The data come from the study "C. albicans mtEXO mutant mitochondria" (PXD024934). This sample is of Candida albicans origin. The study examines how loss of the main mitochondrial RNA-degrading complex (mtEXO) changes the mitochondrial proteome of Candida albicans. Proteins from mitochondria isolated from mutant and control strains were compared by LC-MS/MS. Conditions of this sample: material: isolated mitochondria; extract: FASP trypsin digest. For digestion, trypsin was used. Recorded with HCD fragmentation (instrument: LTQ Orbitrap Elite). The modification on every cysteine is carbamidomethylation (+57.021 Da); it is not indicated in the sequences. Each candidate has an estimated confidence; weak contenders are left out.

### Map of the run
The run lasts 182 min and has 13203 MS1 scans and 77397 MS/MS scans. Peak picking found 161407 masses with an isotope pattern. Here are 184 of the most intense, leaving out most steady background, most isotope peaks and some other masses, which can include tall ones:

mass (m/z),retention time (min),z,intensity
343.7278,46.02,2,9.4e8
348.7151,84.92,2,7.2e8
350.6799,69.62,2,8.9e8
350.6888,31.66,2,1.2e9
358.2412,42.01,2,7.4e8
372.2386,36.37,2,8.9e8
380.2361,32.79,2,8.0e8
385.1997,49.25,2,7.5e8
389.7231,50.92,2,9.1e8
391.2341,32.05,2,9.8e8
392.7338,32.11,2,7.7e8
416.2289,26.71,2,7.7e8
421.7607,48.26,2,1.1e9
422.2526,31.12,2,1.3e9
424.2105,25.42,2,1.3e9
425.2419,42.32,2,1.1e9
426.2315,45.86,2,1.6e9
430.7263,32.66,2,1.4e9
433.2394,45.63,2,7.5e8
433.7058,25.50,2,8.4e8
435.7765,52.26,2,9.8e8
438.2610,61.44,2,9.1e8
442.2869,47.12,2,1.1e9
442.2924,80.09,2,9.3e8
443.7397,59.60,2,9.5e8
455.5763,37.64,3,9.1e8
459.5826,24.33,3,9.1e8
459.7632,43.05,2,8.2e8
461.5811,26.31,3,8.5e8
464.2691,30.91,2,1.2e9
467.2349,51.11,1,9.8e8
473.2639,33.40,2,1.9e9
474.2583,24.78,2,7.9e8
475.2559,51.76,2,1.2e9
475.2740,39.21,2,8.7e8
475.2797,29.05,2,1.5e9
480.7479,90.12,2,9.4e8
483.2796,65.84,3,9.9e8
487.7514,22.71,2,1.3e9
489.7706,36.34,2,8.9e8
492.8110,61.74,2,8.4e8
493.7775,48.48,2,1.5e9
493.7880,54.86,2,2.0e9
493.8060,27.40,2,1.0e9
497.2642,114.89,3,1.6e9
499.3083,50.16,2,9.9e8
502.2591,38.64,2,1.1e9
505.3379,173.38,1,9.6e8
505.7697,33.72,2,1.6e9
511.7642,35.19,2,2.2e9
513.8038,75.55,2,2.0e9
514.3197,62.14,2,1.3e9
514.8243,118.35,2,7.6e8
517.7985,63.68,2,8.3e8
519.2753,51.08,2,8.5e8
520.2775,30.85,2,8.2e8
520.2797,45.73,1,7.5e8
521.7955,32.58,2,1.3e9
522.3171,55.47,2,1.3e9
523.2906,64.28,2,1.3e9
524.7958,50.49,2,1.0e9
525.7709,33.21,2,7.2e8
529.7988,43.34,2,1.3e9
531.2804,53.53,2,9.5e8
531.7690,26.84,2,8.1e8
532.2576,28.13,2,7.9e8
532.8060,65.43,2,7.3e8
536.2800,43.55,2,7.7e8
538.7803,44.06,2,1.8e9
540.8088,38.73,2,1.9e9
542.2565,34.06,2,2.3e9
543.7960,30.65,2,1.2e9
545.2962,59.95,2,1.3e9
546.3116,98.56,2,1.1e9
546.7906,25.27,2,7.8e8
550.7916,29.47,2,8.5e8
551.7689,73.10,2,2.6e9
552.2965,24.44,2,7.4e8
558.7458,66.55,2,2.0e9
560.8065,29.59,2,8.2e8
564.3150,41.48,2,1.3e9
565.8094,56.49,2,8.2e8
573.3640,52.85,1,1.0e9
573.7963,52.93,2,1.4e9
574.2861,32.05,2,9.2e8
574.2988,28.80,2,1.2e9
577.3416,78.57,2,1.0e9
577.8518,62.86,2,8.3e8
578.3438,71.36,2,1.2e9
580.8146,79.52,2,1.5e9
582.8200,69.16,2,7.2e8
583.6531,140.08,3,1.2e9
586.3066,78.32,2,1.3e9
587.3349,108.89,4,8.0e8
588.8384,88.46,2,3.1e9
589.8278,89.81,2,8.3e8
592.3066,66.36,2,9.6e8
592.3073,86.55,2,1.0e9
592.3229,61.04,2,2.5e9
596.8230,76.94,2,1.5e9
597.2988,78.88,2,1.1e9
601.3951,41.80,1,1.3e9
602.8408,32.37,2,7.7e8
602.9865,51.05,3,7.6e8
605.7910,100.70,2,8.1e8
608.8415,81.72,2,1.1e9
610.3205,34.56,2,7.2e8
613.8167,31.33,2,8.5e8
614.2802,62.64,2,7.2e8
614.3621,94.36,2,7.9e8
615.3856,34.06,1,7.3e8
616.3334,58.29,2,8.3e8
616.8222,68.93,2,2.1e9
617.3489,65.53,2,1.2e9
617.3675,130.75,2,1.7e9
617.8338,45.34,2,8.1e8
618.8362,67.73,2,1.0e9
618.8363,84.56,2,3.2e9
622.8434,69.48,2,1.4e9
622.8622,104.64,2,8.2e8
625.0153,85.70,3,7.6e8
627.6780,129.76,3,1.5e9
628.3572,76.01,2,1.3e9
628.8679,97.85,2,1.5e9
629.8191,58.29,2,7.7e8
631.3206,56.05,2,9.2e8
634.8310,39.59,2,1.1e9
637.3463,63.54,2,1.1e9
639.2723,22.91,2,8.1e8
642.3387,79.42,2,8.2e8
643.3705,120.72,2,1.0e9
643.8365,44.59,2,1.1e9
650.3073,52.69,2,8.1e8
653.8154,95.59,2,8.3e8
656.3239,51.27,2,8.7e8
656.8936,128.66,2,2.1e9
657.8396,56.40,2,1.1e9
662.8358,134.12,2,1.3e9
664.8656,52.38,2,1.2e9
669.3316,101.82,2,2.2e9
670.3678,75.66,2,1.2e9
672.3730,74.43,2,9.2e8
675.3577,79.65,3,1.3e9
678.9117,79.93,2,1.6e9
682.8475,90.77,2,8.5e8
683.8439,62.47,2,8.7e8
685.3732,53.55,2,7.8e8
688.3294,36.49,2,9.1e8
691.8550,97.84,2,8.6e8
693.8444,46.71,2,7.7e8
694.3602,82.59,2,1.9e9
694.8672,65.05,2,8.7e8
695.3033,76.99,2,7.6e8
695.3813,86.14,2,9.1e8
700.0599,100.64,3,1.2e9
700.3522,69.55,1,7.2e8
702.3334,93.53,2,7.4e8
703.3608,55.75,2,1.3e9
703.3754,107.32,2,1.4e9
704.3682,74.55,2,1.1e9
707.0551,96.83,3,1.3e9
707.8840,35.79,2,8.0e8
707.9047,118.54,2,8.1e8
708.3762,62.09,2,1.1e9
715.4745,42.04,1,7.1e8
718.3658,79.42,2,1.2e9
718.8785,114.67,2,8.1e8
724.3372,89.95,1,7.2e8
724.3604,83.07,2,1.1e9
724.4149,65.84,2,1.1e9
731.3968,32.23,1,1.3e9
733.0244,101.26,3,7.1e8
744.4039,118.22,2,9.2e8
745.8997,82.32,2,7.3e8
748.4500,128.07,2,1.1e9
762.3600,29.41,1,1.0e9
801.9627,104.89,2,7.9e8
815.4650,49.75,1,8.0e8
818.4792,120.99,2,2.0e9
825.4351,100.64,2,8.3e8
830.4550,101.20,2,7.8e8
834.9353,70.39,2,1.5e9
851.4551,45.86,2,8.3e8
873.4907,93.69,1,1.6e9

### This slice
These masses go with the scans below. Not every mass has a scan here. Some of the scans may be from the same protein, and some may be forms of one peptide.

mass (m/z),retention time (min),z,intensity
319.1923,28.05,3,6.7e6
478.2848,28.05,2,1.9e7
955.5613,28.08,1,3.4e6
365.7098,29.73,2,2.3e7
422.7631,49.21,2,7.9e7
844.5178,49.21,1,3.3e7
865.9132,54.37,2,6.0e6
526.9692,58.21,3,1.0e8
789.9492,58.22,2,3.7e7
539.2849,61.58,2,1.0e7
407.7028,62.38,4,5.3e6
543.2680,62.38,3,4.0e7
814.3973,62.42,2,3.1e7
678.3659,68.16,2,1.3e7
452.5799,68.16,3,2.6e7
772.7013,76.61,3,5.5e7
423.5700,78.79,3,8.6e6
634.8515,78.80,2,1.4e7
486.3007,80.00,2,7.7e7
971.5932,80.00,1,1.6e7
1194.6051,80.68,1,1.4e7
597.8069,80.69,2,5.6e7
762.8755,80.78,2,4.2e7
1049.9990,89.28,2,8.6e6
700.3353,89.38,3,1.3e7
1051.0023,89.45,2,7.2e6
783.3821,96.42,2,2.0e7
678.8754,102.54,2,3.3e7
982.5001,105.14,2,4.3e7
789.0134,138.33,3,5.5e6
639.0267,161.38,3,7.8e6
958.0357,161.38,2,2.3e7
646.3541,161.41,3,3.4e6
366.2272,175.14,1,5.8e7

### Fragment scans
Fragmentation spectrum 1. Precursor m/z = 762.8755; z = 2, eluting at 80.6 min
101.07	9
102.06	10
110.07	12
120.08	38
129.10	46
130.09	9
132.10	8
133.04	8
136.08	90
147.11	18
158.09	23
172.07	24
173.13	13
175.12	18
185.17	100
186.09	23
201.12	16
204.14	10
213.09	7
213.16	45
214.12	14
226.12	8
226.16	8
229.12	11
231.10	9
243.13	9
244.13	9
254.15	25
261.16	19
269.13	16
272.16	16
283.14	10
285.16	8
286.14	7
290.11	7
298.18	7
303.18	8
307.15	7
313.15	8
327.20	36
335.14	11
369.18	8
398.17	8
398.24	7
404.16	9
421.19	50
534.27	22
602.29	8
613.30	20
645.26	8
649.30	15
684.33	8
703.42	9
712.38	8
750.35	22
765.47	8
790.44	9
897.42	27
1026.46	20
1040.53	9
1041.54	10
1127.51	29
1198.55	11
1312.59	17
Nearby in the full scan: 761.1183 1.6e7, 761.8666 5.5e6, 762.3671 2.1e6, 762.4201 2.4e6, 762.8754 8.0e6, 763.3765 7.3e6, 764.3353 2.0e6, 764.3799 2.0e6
Leading candidate: LVNATEFTDICNK
Match confidence: 0.99
Runners-up: none
Protein: DNA-directed RNA polymerase (RPO41, A0A1D8PCA4)
Ions assigned: 102.06 = imm. E | 120.08 = imm. F | 129.10 = y1-18 | 130.09 = y1-17 | 133.04 = imm. C(cam) | 147.11 = y1 | 158.09 = internal NA-28 | 185.17 = a2 | 186.09 = internal NA | 201.12 = internal DI-28 | 213.09 = internal TE-18 | 213.16 = b2 | 214.12 = internal VN | 229.12 = internal DI | 231.10 = internal TE | 244.13 = y2-17 | 261.16 = y2 | 285.16 = internal VNA | 327.20 = b3 | 398.24 = b4 | 404.16 = y3-17 | 421.19 = y3 | 534.27 = y4 | 649.30 = y5 | 750.35 = y6 | 897.42 = y7 | 1026.46 = y8 | 1127.51 = y9 | 1198.55 = y10 | 1312.59 = y11

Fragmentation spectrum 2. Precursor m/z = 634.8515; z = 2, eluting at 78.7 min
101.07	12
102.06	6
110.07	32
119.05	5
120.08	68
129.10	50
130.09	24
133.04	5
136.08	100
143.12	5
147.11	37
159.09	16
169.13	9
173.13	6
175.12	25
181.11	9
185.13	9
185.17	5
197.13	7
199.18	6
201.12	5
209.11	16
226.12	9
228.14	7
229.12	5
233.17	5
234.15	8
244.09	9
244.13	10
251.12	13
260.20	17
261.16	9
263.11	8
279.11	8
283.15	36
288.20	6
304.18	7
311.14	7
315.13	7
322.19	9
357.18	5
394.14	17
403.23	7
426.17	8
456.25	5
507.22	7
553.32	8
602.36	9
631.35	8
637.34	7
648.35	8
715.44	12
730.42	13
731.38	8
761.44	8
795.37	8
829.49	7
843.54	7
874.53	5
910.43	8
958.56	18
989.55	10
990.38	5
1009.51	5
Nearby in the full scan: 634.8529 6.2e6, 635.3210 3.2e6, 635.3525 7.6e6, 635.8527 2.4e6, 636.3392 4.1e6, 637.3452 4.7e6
Leading candidate: YFDKIDQVLK
Match confidence: 0.99
Runners-up: none
Protein: DNA-directed RNA polymerase (RPO41, A0A1D8PCA4)
Ions assigned: 101.07 = imm. Q | 120.08 = imm. F | 129.10 = y1-18 | 130.09 = y1-17 | 136.08 = imm. Y | 147.11 = y1 | 201.12 = internal ID-28 | 228.14 = internal QV | 229.12 = internal ID | 244.09 = internal DQ | 244.13 = internal DK | 260.20 = y2 | 263.11 = internal FD | 283.15 = a2 | 311.14 = b2 | 357.18 = internal IDQ | 426.17 = b3 | 456.25 = internal IDQV | 553.32 = y9^2+ | 715.44 = y6 | 843.54 = y7 | 910.43 = b7 | 958.56 = y8 | 1009.51 = b8

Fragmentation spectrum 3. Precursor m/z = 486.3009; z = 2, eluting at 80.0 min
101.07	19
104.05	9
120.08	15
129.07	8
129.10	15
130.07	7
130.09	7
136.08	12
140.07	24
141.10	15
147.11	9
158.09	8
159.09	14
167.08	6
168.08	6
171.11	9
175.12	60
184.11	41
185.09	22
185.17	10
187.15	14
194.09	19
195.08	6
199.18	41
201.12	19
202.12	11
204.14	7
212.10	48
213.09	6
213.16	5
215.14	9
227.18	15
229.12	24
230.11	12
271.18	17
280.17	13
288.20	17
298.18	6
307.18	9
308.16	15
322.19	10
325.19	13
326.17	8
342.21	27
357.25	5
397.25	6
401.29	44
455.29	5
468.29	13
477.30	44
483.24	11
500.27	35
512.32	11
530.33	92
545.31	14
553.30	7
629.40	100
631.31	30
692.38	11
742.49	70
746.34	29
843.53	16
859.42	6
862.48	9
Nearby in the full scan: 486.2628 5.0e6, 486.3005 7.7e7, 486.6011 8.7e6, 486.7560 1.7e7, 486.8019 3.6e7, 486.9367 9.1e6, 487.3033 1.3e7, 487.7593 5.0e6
Leading candidate: QTIVEILR
Match confidence: 0.99
Runners-up: none
Protein: DNA-directed RNA polymerase (RPO41, A0A1D8PCA4)
Ions assigned: 101.07 = a1 | 158.09 = y1-17 | 175.12 = y1 | 185.17 = internal IV-28 | 187.15 = internal TI-28 | 201.12 = internal VE-28 | 202.12 = a2 | 212.10 = b2-18 | 213.09 = b2-17 | 213.16 = internal IV | 215.14 = internal TI | 229.12 = internal VE | 230.11 = b2 | 271.18 = y2-17 | 288.20 = y2 | 325.19 = b3-18 | 326.17 = b3-17 | 401.29 = y3 | 477.30 = parent-18^2+ | 512.32 = y4-18 | 530.33 = y4 | 553.30 = b5-18 | 629.40 = y5 | 742.49 = y6 | 843.53 = y7
Likely interfering peptide: LLDMPPMR (2+), giving 227.18 = b2 | 342.21 = b3 | 500.27 = y4 | 631.31 = y5 | 746.34 = y6 | 859.42 = y7

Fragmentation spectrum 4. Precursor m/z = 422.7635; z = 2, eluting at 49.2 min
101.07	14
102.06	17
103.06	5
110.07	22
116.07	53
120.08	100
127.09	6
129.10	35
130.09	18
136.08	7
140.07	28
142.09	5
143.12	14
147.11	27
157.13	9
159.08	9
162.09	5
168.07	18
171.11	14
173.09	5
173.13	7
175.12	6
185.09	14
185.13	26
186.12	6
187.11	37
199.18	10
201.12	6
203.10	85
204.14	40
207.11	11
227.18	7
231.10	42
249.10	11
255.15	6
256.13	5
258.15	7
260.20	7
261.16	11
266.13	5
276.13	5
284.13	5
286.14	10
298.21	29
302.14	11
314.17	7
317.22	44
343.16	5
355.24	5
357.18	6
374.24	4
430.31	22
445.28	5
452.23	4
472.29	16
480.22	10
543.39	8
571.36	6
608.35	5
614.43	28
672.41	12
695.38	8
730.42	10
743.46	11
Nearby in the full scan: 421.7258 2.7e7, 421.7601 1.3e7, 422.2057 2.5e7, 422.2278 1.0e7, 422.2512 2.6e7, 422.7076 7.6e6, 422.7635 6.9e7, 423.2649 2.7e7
Leading candidate: TEAIILGK
Match confidence: 0.99
Runners-up: none
Protein: DNA-directed RNA polymerase (RPO41, A0A1D8PCA4)
Ions assigned: 102.06 = imm. E | 129.10 = y1-18 | 130.09 = y1-17 | 147.11 = y1 | 186.12 = y2-18 | 187.11 = y2-17 | 203.10 = a2 | 204.14 = y2 | 231.10 = b2 | 284.13 = b3-18 | 298.21 = internal AII | 302.14 = b3 | 314.17 = internal EAI | 317.22 = y3 | 430.31 = y4 | 543.39 = y5 | 614.43 = y6

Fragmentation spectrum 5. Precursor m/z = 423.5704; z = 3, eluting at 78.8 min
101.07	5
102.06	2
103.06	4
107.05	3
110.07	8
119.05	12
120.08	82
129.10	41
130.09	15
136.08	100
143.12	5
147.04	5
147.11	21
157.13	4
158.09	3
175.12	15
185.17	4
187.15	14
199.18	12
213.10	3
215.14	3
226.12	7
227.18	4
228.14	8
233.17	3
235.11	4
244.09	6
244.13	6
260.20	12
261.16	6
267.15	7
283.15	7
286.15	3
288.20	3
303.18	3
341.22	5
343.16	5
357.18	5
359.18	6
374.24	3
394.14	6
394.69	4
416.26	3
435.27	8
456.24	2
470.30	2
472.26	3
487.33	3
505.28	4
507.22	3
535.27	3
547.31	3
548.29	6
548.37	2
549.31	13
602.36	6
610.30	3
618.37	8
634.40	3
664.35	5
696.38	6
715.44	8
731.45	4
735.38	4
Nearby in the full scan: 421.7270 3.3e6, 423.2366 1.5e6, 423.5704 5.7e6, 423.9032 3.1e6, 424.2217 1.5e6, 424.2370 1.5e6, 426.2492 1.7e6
The same neutral mass as scan 2, in a different charge state and at about the same time. Recurring here: that scan's y1, y2 and y6.
Leading candidate: YFDKIDQVLK
Match confidence: 0.99
Runners-up: none
Protein: DNA-directed RNA polymerase (RPO41, A0A1D8PCA4)
Ions assigned: 101.07 = imm. Q | 120.08 = imm. F | 129.10 = y1-18 | 130.09 = y1-17 | 136.08 = imm. Y | 147.11 = y1 | 228.14 = internal QV | 244.09 = internal DQ | 244.13 = internal DK | 260.20 = y2 | 283.15 = a2 | 341.22 = internal QVL | 343.16 = internal DQV | 357.18 = internal IDQ | 470.30 = y4-17 | 487.33 = y4 | 602.36 = y5 | 715.44 = y6

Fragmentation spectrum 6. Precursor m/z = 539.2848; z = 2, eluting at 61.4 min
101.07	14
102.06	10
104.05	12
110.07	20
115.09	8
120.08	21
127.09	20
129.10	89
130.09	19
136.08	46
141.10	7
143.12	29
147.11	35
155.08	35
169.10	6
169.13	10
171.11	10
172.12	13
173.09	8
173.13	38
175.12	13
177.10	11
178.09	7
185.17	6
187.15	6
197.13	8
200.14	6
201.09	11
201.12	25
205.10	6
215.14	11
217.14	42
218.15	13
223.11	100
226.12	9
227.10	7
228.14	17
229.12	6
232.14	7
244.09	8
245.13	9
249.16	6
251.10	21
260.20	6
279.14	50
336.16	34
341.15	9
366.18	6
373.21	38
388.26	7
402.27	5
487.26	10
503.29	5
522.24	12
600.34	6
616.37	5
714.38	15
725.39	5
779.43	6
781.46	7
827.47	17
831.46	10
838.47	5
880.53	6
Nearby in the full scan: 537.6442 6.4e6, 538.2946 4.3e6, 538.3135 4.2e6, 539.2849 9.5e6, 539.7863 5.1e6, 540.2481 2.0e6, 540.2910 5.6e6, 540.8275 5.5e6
Leading candidate: SYLNLNPEK
Match confidence: 0.99
Runners-up: none
Protein: DNA-directed RNA polymerase (RPO41, A0A1D8PCA4)
Ions assigned: 102.06 = imm. E | 129.10 = y1-18 | 130.09 = y1-17 | 136.08 = imm. Y | 147.11 = y1 | 223.11 = a2 | 251.10 = b2 | 341.15 = internal NPE | 373.21 = y3 | 487.26 = y4 | 600.34 = y5 | 714.38 = y6 | 827.47 = y7

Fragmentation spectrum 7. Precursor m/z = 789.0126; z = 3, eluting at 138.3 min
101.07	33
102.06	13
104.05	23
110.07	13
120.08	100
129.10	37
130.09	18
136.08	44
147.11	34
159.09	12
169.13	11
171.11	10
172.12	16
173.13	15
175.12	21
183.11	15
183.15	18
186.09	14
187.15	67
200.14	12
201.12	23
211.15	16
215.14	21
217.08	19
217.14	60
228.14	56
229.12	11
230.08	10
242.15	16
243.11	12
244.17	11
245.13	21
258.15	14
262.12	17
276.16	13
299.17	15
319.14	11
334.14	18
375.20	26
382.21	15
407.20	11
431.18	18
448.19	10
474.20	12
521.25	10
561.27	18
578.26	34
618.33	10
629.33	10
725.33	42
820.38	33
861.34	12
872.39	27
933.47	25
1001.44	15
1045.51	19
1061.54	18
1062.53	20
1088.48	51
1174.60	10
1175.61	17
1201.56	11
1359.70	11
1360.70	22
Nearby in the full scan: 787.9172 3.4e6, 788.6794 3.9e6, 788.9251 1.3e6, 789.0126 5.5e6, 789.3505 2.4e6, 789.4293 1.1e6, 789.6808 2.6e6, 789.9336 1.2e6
Leading candidate: MLNDSDNAQSSISEFFGNMEK at M+1
Match confidence: 0.98
Runners-up: none
Protein: DNA-directed RNA polymerase (RPO41, A0A1D8PCA4)
Ions assigned: 101.07 = imm. Q | 102.06 = imm. E | 104.05 = imm. M | 120.08 = imm. F | 129.10 = y1-18 | 130.09 = y1-17 | 147.11 = y1 | 217.14 = a2 | 245.13 = b2 | 258.15 = y2-18 | 276.16 = y2 | 319.14 = internal FGN | 407.20 = y3 | 474.20 = b4 | 578.26 = y5 | 725.33 = y6 | 861.34 = b8 | 1001.44 = y8 | 1088.48 = y9 | 1201.56 = y10

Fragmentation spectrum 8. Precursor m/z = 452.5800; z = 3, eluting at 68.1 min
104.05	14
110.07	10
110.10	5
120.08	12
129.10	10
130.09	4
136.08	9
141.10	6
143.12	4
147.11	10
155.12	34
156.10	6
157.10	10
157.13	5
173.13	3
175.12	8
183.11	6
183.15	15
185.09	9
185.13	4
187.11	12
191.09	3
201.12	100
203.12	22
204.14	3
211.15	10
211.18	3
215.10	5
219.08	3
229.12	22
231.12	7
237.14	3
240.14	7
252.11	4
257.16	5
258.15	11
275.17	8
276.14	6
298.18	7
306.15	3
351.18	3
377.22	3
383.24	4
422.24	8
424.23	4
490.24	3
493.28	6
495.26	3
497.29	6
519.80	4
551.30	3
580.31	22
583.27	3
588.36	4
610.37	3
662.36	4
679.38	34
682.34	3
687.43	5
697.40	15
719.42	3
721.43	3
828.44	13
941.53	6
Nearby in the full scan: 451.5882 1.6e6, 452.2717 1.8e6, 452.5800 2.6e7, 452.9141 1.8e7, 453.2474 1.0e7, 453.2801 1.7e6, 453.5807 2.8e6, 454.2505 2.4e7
Leading candidate: VMSPLMSINHVK
Match confidence: 0.99
Runners-up: none
Protein: DNA-directed RNA polymerase (RPO41, A0A1D8PCA4)
Ions assigned: 104.05 = imm. M | 110.07 = imm. H | 129.10 = y1-18 | 130.09 = y1-17 | 147.11 = y1 | 203.12 = a2 | 231.12 = b2 | 298.18 = internal SPL | 351.18 = internal NHV | 383.24 = y3 | 497.29 = y4 | 519.80 = y9^2+ | 610.37 = y5 | 697.40 = y6 | 828.44 = y7 | 941.53 = y8

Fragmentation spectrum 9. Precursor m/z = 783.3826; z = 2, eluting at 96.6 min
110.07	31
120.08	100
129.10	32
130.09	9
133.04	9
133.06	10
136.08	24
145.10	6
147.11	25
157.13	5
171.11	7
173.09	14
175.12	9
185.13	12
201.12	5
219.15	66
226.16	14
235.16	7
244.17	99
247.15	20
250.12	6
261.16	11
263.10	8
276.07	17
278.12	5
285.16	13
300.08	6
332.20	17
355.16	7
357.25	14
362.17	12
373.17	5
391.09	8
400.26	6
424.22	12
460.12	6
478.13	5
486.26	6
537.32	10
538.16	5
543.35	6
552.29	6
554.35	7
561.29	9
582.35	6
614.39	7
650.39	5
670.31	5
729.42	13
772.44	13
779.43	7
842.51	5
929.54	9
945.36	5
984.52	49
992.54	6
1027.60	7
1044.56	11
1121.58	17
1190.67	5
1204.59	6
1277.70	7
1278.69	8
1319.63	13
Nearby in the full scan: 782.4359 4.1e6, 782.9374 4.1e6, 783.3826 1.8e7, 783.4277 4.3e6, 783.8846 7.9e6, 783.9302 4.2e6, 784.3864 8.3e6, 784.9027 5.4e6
Leading candidate: VFDCDSIDASVIPK
Match confidence: 0.99
Runners-up: none
Protein: DNA-directed RNA polymerase (RPO41, A0A1D8PCA4)
Ions assigned: 120.08 = imm. F | 129.10 = y1-18 | 130.09 = y1-17 | 133.04 = imm. C(cam) | 147.11 = y1 | 201.12 = internal SI | 219.15 = a2 | 226.16 = y2-18 | 244.17 = y2 | 247.15 = b2 | 263.10 = internal FD | 276.07 = internal DC | 357.25 = y3 | 362.17 = b3 | 373.17 = internal DASV | 391.09 = internal DCD | 478.13 = internal DCDS | 538.16 = internal FDCD | 543.35 = y5 | 614.39 = y6 | 729.42 = y7 | 842.51 = y8 | 929.54 = y9 | 1044.56 = y10 | 1204.59 = y11 | 1319.63 = y12

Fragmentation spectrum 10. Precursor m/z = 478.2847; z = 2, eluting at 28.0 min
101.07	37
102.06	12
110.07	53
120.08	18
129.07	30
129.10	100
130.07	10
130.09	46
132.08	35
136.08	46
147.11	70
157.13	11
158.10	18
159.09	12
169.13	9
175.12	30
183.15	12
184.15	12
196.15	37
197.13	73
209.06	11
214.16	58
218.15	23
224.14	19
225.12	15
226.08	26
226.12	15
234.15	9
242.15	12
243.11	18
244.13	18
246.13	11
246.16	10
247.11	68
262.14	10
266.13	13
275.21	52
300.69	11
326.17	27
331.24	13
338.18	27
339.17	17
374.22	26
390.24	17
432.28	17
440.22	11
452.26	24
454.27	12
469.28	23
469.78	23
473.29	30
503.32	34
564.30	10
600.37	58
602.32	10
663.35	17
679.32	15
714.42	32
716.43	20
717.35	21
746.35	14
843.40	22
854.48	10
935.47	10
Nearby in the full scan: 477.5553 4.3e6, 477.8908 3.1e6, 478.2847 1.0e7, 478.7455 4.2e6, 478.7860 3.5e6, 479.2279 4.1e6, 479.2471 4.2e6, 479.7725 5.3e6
Leading candidate: QINPLDKK
Match confidence: 0.99
Runners-up: none
Protein: DNA-directed RNA polymerase (RPO41, A0A1D8PCA4)
Ions assigned: 101.07 = a1 | 129.10 = y1-18 | 130.09 = y1-17 | 147.11 = y1 | 214.16 = a2 | 224.14 = b2-18 | 225.12 = b2-17 | 242.15 = b2 | 275.21 = y2 | 300.69 = y5^2+ | 326.17 = internal PLD | 338.18 = b3-18 | 339.17 = b3-17 | 390.24 = y3 | 440.22 = internal NPLD | 469.28 = parent-18^2+ | 469.78 = parent-17^2+ | 503.32 = y4 | 600.37 = y5 | 663.35 = b6-18 | 714.42 = y6

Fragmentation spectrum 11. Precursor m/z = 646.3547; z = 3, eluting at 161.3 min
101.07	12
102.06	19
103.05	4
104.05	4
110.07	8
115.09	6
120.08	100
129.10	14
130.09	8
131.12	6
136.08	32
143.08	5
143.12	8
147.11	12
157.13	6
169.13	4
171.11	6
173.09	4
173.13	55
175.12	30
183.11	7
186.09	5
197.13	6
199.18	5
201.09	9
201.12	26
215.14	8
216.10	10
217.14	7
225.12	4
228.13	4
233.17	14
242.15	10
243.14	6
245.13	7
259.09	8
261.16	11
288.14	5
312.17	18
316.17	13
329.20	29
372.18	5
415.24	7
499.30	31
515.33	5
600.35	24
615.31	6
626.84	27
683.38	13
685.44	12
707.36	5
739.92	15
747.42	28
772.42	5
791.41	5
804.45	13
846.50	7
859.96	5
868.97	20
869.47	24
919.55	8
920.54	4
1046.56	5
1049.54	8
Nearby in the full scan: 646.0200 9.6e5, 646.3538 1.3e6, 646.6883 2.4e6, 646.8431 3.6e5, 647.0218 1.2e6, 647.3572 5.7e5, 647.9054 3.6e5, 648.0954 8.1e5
Leading candidate: SLEELLPVDSFGLQVIR, carrying a sodium ion in place of a proton (+21.982 Da) at an undetermined site
Match confidence: 0.90
Runners-up: none
Protein: DNA-directed RNA polymerase (RPO41, A0A1D8PCA4)
Ions assigned: 101.07 = imm. Q | 102.06 = imm. E | 120.08 = imm. F | 173.13 = a2 | 175.12 = y1 | 183.11 = b2-18 | 201.12 = b2 | 372.18 = internal LEE | 515.33 = y4 | 626.84 = y11^2+ | 683.38 = y12^2+ | 685.44 = y6 | 739.92 = y13^2+ | 804.45 = y14^2+ | 859.96 = y15-18^2+ | 868.97 = y15^2+ | 869.47 = y15^2+ isotope | 919.55 = y8
Likely interfering peptide: FLSQPFAVAEVFTGIPGR (3+), giving 261.16 = b2 | 329.20 = y3 | 499.30 = y5 | 600.35 = y6 | 747.42 = y7

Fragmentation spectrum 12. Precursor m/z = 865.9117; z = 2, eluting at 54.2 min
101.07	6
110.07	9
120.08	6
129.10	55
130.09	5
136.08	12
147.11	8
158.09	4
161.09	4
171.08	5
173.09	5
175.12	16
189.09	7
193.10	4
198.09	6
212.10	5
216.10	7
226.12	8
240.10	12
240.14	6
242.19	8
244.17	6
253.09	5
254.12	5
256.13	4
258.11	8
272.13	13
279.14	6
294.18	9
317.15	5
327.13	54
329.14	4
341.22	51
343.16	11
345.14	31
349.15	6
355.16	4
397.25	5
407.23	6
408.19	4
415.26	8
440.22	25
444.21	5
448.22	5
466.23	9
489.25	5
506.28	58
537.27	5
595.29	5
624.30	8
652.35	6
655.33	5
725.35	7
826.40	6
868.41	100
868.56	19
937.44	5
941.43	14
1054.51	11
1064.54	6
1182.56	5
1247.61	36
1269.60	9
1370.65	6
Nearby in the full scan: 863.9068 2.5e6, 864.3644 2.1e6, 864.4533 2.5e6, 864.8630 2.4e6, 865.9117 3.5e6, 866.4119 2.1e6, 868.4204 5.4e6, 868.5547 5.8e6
Leading candidate: TSTATSQIDTTSAGDFK
Match confidence: 0.99
Runners-up: none
Protein: DNA-directed RNA polymerase (RPO41, A0A1D8PCA4)
Ions assigned: 101.07 = imm. Q | 120.08 = imm. F | 129.10 = y1-18 | 130.09 = y1-17 | 147.11 = y1 | 161.09 = a2 | 171.08 = b2-18 | 189.09 = b2 | 272.13 = b3-18 | 294.18 = y2 | 343.16 = b4-18 | 444.21 = b5-18 | 448.22 = y4-18 | 466.23 = y4 | 537.27 = y5 | 624.30 = y6 | 725.35 = y7 | 826.40 = y8 | 941.43 = y9 | 1054.51 = y10 | 1182.56 = y11 | 1269.60 = y12 | 1370.65 = y13

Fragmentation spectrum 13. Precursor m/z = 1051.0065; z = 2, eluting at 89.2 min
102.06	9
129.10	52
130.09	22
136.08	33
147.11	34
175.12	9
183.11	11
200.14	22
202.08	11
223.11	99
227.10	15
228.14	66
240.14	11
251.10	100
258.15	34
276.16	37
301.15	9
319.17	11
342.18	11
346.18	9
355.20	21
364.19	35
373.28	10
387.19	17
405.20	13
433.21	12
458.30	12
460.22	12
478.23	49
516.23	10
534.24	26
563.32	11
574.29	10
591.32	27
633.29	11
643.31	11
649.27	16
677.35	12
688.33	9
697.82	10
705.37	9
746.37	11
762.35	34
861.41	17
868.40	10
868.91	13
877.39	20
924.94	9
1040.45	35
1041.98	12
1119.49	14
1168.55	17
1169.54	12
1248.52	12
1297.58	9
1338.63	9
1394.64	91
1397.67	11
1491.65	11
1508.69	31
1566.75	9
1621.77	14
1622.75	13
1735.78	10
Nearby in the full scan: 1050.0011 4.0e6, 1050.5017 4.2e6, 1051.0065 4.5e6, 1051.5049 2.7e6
Leading candidate: SYLNLNPEKYDLDEEEK at M+2
Match confidence: 0.99
Runners-up: none
Protein: DNA-directed RNA polymerase (RPO41, A0A1D8PCA4)
Ions assigned: 102.06 = imm. E | 129.10 = y1-18 | 130.09 = y1-17 | 136.08 = imm. Y | 147.11 = y1 | 200.14 = internal LN-28 | 223.11 = a2 | 227.10 = internal PE | 228.14 = internal LN | 251.10 = b2 | 258.15 = y2-18 | 276.16 = y2 | 342.18 = internal NLN | 346.18 = b3-18 | 355.20 = internal PEK | 364.19 = b3 | 387.19 = y3-18 | 405.20 = y3 | 460.22 = b4-18 | 478.23 = b4 | 516.23 = y4-18 | 534.24 = y4 | 563.32 = a5 | 574.29 = b5-17 | 591.32 = b5 | 633.29 = internal PEKYD | 649.27 = y5 | 688.33 = b6-17 | 697.82 = y11^2+ | 705.37 = b6 | 746.37 = internal PEKYDL | 762.35 = y6 | 868.40 = y14^2+ | 868.91 = y14^2+ isotope | 877.39 = y7 | 924.94 = y15^2+ | 1040.45 = y8 | 1168.55 = y9 | 1297.58 = y10 | 1394.64 = y11 | 1491.65 = y12-17 | 1508.69 = y12 | 1621.77 = y13

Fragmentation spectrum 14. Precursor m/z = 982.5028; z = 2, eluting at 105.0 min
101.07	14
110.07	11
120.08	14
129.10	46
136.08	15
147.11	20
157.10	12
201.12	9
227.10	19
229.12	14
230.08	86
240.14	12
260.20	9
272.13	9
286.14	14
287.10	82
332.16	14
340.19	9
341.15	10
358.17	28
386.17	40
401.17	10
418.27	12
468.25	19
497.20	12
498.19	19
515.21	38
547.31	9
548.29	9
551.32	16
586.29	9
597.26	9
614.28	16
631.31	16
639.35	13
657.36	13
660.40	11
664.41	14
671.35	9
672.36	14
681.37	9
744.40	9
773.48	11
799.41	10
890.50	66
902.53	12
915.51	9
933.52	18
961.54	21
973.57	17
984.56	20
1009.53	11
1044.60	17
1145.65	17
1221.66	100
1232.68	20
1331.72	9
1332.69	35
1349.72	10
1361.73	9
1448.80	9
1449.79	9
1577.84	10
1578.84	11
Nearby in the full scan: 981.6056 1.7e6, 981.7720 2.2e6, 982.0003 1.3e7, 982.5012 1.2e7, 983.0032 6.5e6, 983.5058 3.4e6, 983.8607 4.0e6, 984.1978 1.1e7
Leading candidate: NDGVEVQPYAPEIQYLK at M+1
Match confidence: 0.99
Runners-up: none
Protein: DNA-directed RNA polymerase (RPO41, A0A1D8PCA4)
Ions assigned: 101.07 = imm. Q | 129.10 = y1-18 | 136.08 = imm. Y | 147.11 = y1 | 157.10 = internal GV | 201.12 = internal VE-28 | 227.10 = internal PE | 229.12 = internal VE | 230.08 = b2 | 260.20 = y2 | 272.13 = internal DGV | 286.14 = internal GVE | 287.10 = b3 | 332.16 = internal PYA | 340.19 = internal PEI | 358.17 = a4 | 386.17 = b4 | 401.17 = internal DGVE | 468.25 = internal PEIQ | 497.20 = b5-18 | 498.19 = b5-17 | 515.21 = b5 | 551.32 = y4 | 586.29 = a6 | 597.26 = b6-17 | 614.28 = b6 | 631.31 = internal PEIQY | 664.41 = y5 | 671.35 = internal PYAPEI | 744.40 = internal PEIQYL | 890.50 = y7 | 961.54 = y8 | 1221.66 = y10 | 1331.72 = y11-18 | 1332.69 = y11-17 | 1349.72 = y11 | 1448.80 = y12 | 1449.79 = y12 isotope | 1577.84 = y13 | 1578.84 = y13 isotope

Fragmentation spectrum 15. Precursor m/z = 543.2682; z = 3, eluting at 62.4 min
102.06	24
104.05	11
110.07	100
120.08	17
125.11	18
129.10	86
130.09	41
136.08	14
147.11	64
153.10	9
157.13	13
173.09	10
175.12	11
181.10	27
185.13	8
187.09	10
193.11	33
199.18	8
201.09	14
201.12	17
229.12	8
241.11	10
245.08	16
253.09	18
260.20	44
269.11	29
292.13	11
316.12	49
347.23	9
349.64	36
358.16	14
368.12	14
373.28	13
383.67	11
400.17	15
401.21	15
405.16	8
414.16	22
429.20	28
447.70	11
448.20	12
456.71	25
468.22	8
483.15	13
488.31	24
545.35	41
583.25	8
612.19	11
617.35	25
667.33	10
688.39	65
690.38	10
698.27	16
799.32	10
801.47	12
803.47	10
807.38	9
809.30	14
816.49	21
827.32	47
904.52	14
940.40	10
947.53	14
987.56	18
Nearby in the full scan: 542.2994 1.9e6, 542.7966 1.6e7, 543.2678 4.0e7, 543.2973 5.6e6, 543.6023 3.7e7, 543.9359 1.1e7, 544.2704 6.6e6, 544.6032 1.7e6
Leading candidate: SKDHDDEIAEDILK
Match confidence: 0.99
Runners-up: none
Protein: DNA-directed RNA polymerase (RPO41, A0A1D8PCA4)
Ions assigned: 102.06 = imm. E | 110.07 = imm. H | 129.10 = y1-18 | 130.09 = y1-17 | 147.11 = y1 | 157.13 = internal IA-28 | 173.09 = internal AE-28 | 185.13 = internal IA | 201.09 = internal AE | 201.12 = internal DI-28 | 229.12 = internal DI | 245.08 = internal DE | 253.09 = internal DH | 260.20 = y2 | 292.13 = b5^2+ | 316.12 = internal AED | 349.64 = b6^2+ | 358.16 = internal DEI | 368.12 = internal DHD | 373.28 = y3 | 405.16 = b7-18^2+ | 414.16 = b7^2+ | 429.20 = internal DEIA | 468.22 = b4 | 483.15 = internal DHDD | 488.31 = y4 | 583.25 = b5 | 617.35 = y5 | 688.39 = y6 | 698.27 = b6 | 799.32 = a7 | 801.47 = y7 | 809.30 = b7-18 | 827.32 = b7 | 940.40 = b8

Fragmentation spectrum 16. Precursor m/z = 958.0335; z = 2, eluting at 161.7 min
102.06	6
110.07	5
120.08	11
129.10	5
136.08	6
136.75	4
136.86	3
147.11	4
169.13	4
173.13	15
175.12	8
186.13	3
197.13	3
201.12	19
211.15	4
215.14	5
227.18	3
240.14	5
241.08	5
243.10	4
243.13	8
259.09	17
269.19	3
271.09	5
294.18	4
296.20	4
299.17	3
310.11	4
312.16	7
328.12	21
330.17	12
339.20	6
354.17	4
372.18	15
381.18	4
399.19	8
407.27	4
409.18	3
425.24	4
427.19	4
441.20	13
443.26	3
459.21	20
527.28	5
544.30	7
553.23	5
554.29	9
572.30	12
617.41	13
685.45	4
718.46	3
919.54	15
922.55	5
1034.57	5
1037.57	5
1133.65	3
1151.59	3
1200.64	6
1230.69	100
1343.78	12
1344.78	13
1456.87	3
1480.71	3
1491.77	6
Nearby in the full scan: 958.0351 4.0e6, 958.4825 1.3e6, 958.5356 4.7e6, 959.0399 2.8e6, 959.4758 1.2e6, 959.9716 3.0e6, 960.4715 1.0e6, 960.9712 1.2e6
Relative to scan 11, the neutral mass is about 21.99 Da lighter. The peaks in common include scan 11's b2, y1 and y8.
Leading candidate: SLEELLPVDSFGLQVIR
Match confidence: 0.99
Runners-up: none
Protein: DNA-directed RNA polymerase (RPO41, A0A1D8PCA4)
Ions assigned: 102.06 = imm. E | 120.08 = imm. F | 169.13 = internal PV-28 | 173.13 = a2 | 175.12 = y1 | 197.13 = internal PV | 201.12 = b2 | 211.15 = internal LP | 215.14 = internal LE-28 | 227.18 = internal LL | 241.08 = internal EE-18 | 243.13 = internal LE | 259.09 = internal EE | 299.17 = internal GLQ | 312.16 = b3-18 | 330.17 = b3 | 354.17 = internal LEE-18 | 372.18 = internal LEE | 399.19 = internal PVDS | 425.24 = internal LPVD | 441.20 = b4-18 | 459.21 = b4 | 544.30 = a5 | 554.29 = b5-18 | 572.30 = b5 | 919.54 = y8 | 1034.57 = y9 | 1133.65 = y10 | 1230.69 = y11 | 1343.78 = y12 | 1344.78 = y12 isotope | 1456.87 = y13

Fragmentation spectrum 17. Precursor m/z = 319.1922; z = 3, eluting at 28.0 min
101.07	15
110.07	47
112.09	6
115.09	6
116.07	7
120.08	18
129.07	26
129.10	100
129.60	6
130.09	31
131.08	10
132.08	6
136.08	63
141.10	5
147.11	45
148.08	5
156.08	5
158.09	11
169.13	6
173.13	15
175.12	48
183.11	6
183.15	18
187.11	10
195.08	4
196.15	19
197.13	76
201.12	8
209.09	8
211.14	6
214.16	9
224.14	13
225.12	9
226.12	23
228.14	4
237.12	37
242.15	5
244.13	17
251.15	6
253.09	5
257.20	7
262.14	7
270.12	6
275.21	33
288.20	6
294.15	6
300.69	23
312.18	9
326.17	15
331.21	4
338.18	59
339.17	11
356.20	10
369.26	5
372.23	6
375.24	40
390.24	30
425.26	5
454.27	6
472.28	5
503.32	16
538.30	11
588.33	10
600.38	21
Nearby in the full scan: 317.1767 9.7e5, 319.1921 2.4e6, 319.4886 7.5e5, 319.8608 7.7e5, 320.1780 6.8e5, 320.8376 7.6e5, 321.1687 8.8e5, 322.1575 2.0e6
Same neutral mass as scan 10, at another charge and at about the same time. Recurring here: scan 10's b2, y1, y2, y3, y4, y5 and y5^2+.
Leading candidate: QINPLDKK
Match confidence: 0.99
Runners-up: none
Protein: DNA-directed RNA polymerase (RPO41, A0A1D8PCA4)
Ions assigned: 101.07 = a1 | 129.10 = y1-18 | 129.60 = y2-17^2+ | 130.09 = y1-17 | 147.11 = y1 | 187.11 = y3-17^2+ | 214.16 = a2 | 224.14 = b2-18 | 225.12 = b2-17 | 242.15 = b2 | 257.20 = y2-18 | 275.21 = y2 | 300.69 = y5^2+ | 326.17 = internal PLD | 338.18 = b3-18 | 339.17 = b3-17 | 356.20 = b3 | 372.23 = y3-18 | 390.24 = y3 | 454.27 = internal PLDK | 503.32 = y4 | 600.38 = y5

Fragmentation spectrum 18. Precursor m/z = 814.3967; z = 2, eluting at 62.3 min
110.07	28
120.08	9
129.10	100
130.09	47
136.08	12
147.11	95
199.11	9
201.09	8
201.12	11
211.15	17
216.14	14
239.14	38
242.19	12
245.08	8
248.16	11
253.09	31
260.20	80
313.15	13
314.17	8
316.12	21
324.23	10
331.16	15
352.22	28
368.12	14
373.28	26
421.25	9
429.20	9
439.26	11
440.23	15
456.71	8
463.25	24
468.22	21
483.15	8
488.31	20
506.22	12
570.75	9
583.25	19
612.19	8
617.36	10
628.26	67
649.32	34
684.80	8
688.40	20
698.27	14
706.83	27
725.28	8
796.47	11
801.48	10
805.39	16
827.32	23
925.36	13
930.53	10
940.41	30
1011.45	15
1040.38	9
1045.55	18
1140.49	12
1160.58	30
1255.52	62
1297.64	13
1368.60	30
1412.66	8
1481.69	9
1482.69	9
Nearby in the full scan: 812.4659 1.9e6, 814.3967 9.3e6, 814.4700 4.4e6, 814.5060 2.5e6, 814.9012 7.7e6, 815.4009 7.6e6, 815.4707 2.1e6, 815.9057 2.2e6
The same neutral mass as scan 15, at another charge and at about the same time. Shared peaks include that scan's b8, y1, y2, y3, y4, y5, y6 and y7.
Leading candidate: SKDHDDEIAEDILK
Match confidence: 0.99
Runners-up: none
Protein: DNA-directed RNA polymerase (RPO41, A0A1D8PCA4)
Ions assigned: 110.07 = imm. H | 129.10 = y1-18 | 130.09 = y1-17 | 147.11 = y1 | 199.11 = b2-17 | 201.09 = internal AE | 216.14 = b2 | 242.19 = y2-18 | 245.08 = internal DE | 253.09 = internal DH | 260.20 = y2 | 313.15 = b3-18 | 314.17 = internal EIA | 316.12 = internal AED | 331.16 = b3 | 368.12 = internal DHD | 373.28 = y3 | 429.20 = internal DEIA | 440.23 = a4 | 468.22 = b4 | 483.15 = internal DHDD | 488.31 = y4 | 506.22 = b9^2+ | 570.75 = b10^2+ | 583.25 = b5 | 617.36 = y5 | 628.26 = b11^2+ | 649.32 = y11^2+ | 684.80 = b12^2+ | 688.40 = y6 | 698.27 = b6 | 706.83 = y12^2+ | 801.48 = y7 | 805.39 = parent-18^2+ | 827.32 = b7 | 930.53 = y8 | 940.41 = b8 | 1011.45 = b9 | 1045.55 = y9 | 1140.49 = b10 | 1160.58 = y10 | 1255.52 = b11 | 1297.64 = y11 | 1368.60 = b12 | 1412.66 = y12 | 1481.69 = b13 | 1482.69 = b13 isotope

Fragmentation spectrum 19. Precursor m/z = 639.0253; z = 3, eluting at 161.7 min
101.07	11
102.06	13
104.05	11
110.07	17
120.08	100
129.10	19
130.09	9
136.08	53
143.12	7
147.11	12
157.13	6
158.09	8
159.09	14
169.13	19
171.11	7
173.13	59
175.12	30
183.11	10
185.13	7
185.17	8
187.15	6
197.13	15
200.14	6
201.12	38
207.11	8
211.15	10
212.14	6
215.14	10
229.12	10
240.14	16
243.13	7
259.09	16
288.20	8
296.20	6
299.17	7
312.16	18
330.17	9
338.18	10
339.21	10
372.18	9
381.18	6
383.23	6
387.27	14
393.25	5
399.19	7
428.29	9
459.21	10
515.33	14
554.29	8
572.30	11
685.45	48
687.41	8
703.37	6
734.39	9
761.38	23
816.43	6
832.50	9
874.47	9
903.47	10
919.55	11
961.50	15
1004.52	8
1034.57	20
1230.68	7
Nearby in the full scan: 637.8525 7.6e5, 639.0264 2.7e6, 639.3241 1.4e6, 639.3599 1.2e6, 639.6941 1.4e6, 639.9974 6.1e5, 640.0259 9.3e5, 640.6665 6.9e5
The same neutral mass as scan 16, at another charge and at about the same time. The peaks in common include that scan's b2, b3, b4, b5, y1, y8, y9 and y11.
Leading candidate: SLEELLPVDSFGLQVIR
Match confidence: 0.99
Runners-up: none
Protein: DNA-directed RNA polymerase (RPO41, A0A1D8PCA4)
Ions assigned: 101.07 = imm. Q | 102.06 = imm. E | 120.08 = imm. F | 143.12 = internal GL-28 | 158.09 = y1-17 | 169.13 = internal PV-28 | 171.11 = internal GL | 173.13 = a2 | 175.12 = y1 | 183.11 = b2-18 | 197.13 = internal PV | 201.12 = b2 | 211.15 = internal LP | 215.14 = internal LE-28 | 243.13 = internal LE | 259.09 = internal EE | 288.20 = y2 | 299.17 = internal GLQ | 312.16 = b3-18 | 330.17 = b3 | 372.18 = internal LEE | 387.27 = y3 | 399.19 = internal PVDS | 459.21 = b4 | 515.33 = y4 | 554.29 = b5-18 | 572.30 = b5 | 685.45 = y6 | 832.50 = y7 | 919.55 = y8 | 1034.57 = y9 | 1230.68 = y11

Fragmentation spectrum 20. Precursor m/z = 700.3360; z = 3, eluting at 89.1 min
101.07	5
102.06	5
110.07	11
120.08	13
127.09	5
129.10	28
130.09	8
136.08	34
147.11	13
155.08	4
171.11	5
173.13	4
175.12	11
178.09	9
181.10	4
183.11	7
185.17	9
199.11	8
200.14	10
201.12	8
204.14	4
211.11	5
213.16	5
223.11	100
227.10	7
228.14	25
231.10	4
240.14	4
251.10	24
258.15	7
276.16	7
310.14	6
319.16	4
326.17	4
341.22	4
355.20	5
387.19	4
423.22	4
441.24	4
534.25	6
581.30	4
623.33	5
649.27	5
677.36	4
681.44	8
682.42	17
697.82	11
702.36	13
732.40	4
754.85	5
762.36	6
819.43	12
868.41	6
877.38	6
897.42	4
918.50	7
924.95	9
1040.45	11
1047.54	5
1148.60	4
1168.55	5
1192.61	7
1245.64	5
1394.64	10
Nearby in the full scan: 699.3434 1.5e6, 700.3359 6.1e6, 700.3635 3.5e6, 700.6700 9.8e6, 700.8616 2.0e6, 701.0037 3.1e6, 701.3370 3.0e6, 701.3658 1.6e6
Compared with scan 6, the neutral mass is about 1021.43 Da heavier. The peaks in common include that scan's b2 and y1. Shifted by that mass: that scan's y3 to 1394.64 (y11 here).
Leading candidate: SYLNLNPEKYDLDEEEK
Match confidence: 0.99
Runners-up: none
Protein: DNA-directed RNA polymerase (RPO41, A0A1D8PCA4)
Ions assigned: 102.06 = imm. E | 129.10 = y1-18 | 130.09 = y1-17 | 136.08 = imm. Y | 147.11 = y1 | 199.11 = internal PE-28 | 200.14 = internal LN-28 | 223.11 = a2 | 227.10 = internal PE | 228.14 = internal LN | 251.10 = b2 | 258.15 = y2-18 | 276.16 = y2 | 341.22 = internal LNL | 355.20 = internal PEK | 387.19 = y3-18 | 534.25 = y4 | 649.27 = y5 | 697.82 = y11^2+ | 754.85 = y12^2+ | 762.36 = y6 | 868.41 = y14^2+ | 877.38 = y7 | 924.95 = y15^2+ | 1040.45 = y8 | 1168.55 = y9 | 1394.64 = y11

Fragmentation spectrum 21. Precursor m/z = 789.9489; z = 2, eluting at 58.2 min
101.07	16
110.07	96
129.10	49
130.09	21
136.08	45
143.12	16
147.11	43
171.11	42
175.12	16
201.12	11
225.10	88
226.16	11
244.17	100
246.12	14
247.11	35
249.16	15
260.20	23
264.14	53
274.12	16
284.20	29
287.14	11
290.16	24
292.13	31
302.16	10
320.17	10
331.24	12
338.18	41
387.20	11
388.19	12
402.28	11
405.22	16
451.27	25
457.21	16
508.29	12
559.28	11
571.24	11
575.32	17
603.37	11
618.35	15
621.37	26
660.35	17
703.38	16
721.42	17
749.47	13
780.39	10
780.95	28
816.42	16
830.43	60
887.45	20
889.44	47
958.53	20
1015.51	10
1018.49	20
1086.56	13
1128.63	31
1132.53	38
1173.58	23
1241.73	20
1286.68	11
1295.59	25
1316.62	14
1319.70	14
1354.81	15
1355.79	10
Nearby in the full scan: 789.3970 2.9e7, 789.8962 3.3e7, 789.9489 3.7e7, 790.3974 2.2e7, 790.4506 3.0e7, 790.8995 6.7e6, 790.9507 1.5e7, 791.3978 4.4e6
Leading candidate: HSLLGLKPDSEAALK
Match confidence: 0.99
Runners-up: none
Protein: DNA-directed RNA polymerase (RPO41, A0A1D8PCA4)
Ions assigned: 110.07 = imm. H | 129.10 = y1-18 | 130.09 = y1-17 | 147.11 = y1 | 201.12 = internal SL | 225.10 = b2 | 226.16 = internal KP | 260.20 = y2 | 320.17 = b3-18 | 331.24 = y3 | 338.18 = b3 | 402.28 = y4 | 451.27 = b4 | 508.29 = b5 | 571.24 = internal PDSEAA | 603.37 = b6-18 | 618.35 = y6 | 621.37 = b6 | 660.35 = b13^2+ | 721.42 = y14^2+ | 749.47 = b7 | 780.95 = parent-18^2+ | 830.43 = y8 | 958.53 = y9 | 1128.63 = y11 | 1241.73 = y12 | 1319.70 = b13
Likely interfering peptide: VALYNEGEQGETIR (2+), giving 171.11 = b2 | 175.12 = y1 | 284.20 = b3 | 575.32 = y5 | 703.38 = y6 | 889.44 = y8 | 1018.49 = y9 | 1132.53 = y10 | 1295.59 = y11

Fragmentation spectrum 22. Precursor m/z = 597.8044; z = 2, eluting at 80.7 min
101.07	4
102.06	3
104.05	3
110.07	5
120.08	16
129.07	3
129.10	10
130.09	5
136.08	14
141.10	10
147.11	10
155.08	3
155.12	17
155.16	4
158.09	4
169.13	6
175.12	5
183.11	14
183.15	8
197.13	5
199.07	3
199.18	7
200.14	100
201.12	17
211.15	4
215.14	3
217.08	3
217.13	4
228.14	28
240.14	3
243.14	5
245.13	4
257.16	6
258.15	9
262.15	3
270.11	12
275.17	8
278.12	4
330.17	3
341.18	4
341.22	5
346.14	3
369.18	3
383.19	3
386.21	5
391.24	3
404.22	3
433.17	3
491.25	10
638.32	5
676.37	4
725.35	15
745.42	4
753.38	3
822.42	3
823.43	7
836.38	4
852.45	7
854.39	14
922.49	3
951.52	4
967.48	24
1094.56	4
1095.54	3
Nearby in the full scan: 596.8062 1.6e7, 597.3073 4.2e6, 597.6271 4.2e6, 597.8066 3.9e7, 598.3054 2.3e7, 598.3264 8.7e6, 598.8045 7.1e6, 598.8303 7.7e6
Leading candidate: NILESFSEQK
Match confidence: 0.99
Runners-up: none
Protein: DNA-directed RNA polymerase (RPO41, A0A1D8PCA4)
Ions assigned: 101.07 = imm. Q | 102.06 = imm. E | 120.08 = imm. F | 129.10 = y1-18 | 130.09 = y1-17 | 147.11 = y1 | 199.07 = internal ES-18 | 200.14 = a2 | 215.14 = internal LE-28 | 217.08 = internal ES | 228.14 = b2 | 243.14 = internal LE | 257.16 = y2-18 | 258.15 = y2-17 | 275.17 = y2 | 330.17 = internal LES | 341.22 = b3 | 386.21 = y3-18 | 404.22 = y3 | 491.25 = y4 | 638.32 = y5 | 725.35 = y6 | 836.38 = y7-18 | 854.39 = y7 | 967.48 = y8

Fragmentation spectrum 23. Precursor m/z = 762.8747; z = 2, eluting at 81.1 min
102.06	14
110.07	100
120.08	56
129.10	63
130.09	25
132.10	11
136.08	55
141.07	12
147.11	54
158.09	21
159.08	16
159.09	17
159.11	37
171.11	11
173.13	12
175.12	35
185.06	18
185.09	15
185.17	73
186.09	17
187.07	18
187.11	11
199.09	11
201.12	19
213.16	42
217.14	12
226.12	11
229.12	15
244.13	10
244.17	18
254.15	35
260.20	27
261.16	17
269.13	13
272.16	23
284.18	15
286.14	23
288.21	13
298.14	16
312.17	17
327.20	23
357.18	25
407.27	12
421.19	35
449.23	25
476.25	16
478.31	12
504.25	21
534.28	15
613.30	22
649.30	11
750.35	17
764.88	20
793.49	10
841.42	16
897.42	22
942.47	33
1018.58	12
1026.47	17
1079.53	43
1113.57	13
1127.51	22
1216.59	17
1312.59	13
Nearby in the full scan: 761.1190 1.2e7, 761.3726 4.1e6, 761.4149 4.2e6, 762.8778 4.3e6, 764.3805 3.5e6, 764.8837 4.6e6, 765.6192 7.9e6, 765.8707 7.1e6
The same precursor as scan 1. Shared peaks include that scan's y3, y4, y5, y6, y7, y8, y9 and y11.
Leading candidate: LVNATEFTDICNK
Match confidence: 0.99
Runners-up: none
Protein: DNA-directed RNA polymerase (RPO41, A0A1D8PCA4)
Ions assigned: 102.06 = imm. E | 120.08 = imm. F | 129.10 = y1-18 | 130.09 = y1-17 | 147.11 = y1 | 185.17 = a2 | 213.16 = b2 | 244.13 = y2-17 | 261.16 = y2 | 327.20 = b3 | 421.19 = y3 | 534.28 = y4 | 649.30 = y5 | 750.35 = y6 | 897.42 = y7 | 1026.47 = y8 | 1127.51 = y9 | 1312.59 = y11

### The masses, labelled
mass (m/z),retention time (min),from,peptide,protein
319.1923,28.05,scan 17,QINPLDKK,RPO41
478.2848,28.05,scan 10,QINPLDKK,RPO41
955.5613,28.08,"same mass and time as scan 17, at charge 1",QINPLDKK,RPO41
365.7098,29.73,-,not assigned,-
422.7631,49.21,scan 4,TEAIILGK,RPO41
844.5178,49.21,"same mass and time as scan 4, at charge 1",TEAIILGK,RPO41
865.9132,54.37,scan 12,TSTATSQIDTTSAGDFK,RPO41
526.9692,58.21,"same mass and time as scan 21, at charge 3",HSLLGLKPDSEAALK,RPO41
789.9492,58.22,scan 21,HSLLGLKPDSEAALK,RPO41
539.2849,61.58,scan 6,SYLNLNPEK,RPO41
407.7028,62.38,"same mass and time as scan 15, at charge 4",SKDHDDEIAEDILK,RPO41
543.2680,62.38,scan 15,SKDHDDEIAEDILK,RPO41
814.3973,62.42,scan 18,SKDHDDEIAEDILK,RPO41
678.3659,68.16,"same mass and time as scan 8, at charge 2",VMSPLMSINHVK,RPO41
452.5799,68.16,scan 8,VMSPLMSINHVK,RPO41
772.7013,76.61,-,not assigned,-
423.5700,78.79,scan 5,YFDKIDQVLK,RPO41
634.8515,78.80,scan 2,YFDKIDQVLK,RPO41
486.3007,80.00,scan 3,QTIVEILR,RPO41
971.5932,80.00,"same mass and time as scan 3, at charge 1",QTIVEILR,RPO41
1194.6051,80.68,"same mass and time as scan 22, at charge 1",NILESFSEQK,RPO41
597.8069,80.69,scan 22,NILESFSEQK,RPO41
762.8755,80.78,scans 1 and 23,LVNATEFTDICNK,RPO41
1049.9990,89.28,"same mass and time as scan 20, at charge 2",SYLNLNPEKYDLDEEEK,RPO41
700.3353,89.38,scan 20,SYLNLNPEKYDLDEEEK,RPO41
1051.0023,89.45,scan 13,SYLNLNPEKYDLDEEEK at M+2,RPO41
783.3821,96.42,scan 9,VFDCDSIDASVIPK,RPO41
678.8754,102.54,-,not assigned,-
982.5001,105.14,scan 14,NDGVEVQPYAPEIQYLK at M+1,RPO41
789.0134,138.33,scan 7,MLNDSDNAQSSISEFFGNMEK at M+1,RPO41
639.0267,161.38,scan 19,SLEELLPVDSFGLQVIR,RPO41
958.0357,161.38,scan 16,SLEELLPVDSFGLQVIR,RPO41
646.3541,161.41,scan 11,SLEELLPVDSFGLQVIR + a sodium ion in place of a proton (+21.982 Da) (site open),RPO41
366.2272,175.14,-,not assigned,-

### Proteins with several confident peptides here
- Scans 1, 2, 3, 4, 5, 6, 7, 8, 9, 10, 11, 12, 13, 14, 15, 16, 17, 18, 19, 20, 21, 22 and 23: 16 peptides of DNA-directed RNA polymerase (RPO41, A0A1D8PCA4). These scans cover residues 28-44, 52-63, 80-96, 105-141, 146-158, 193-229, 242-255, 266-279 and 285-324 of its 1300 residues.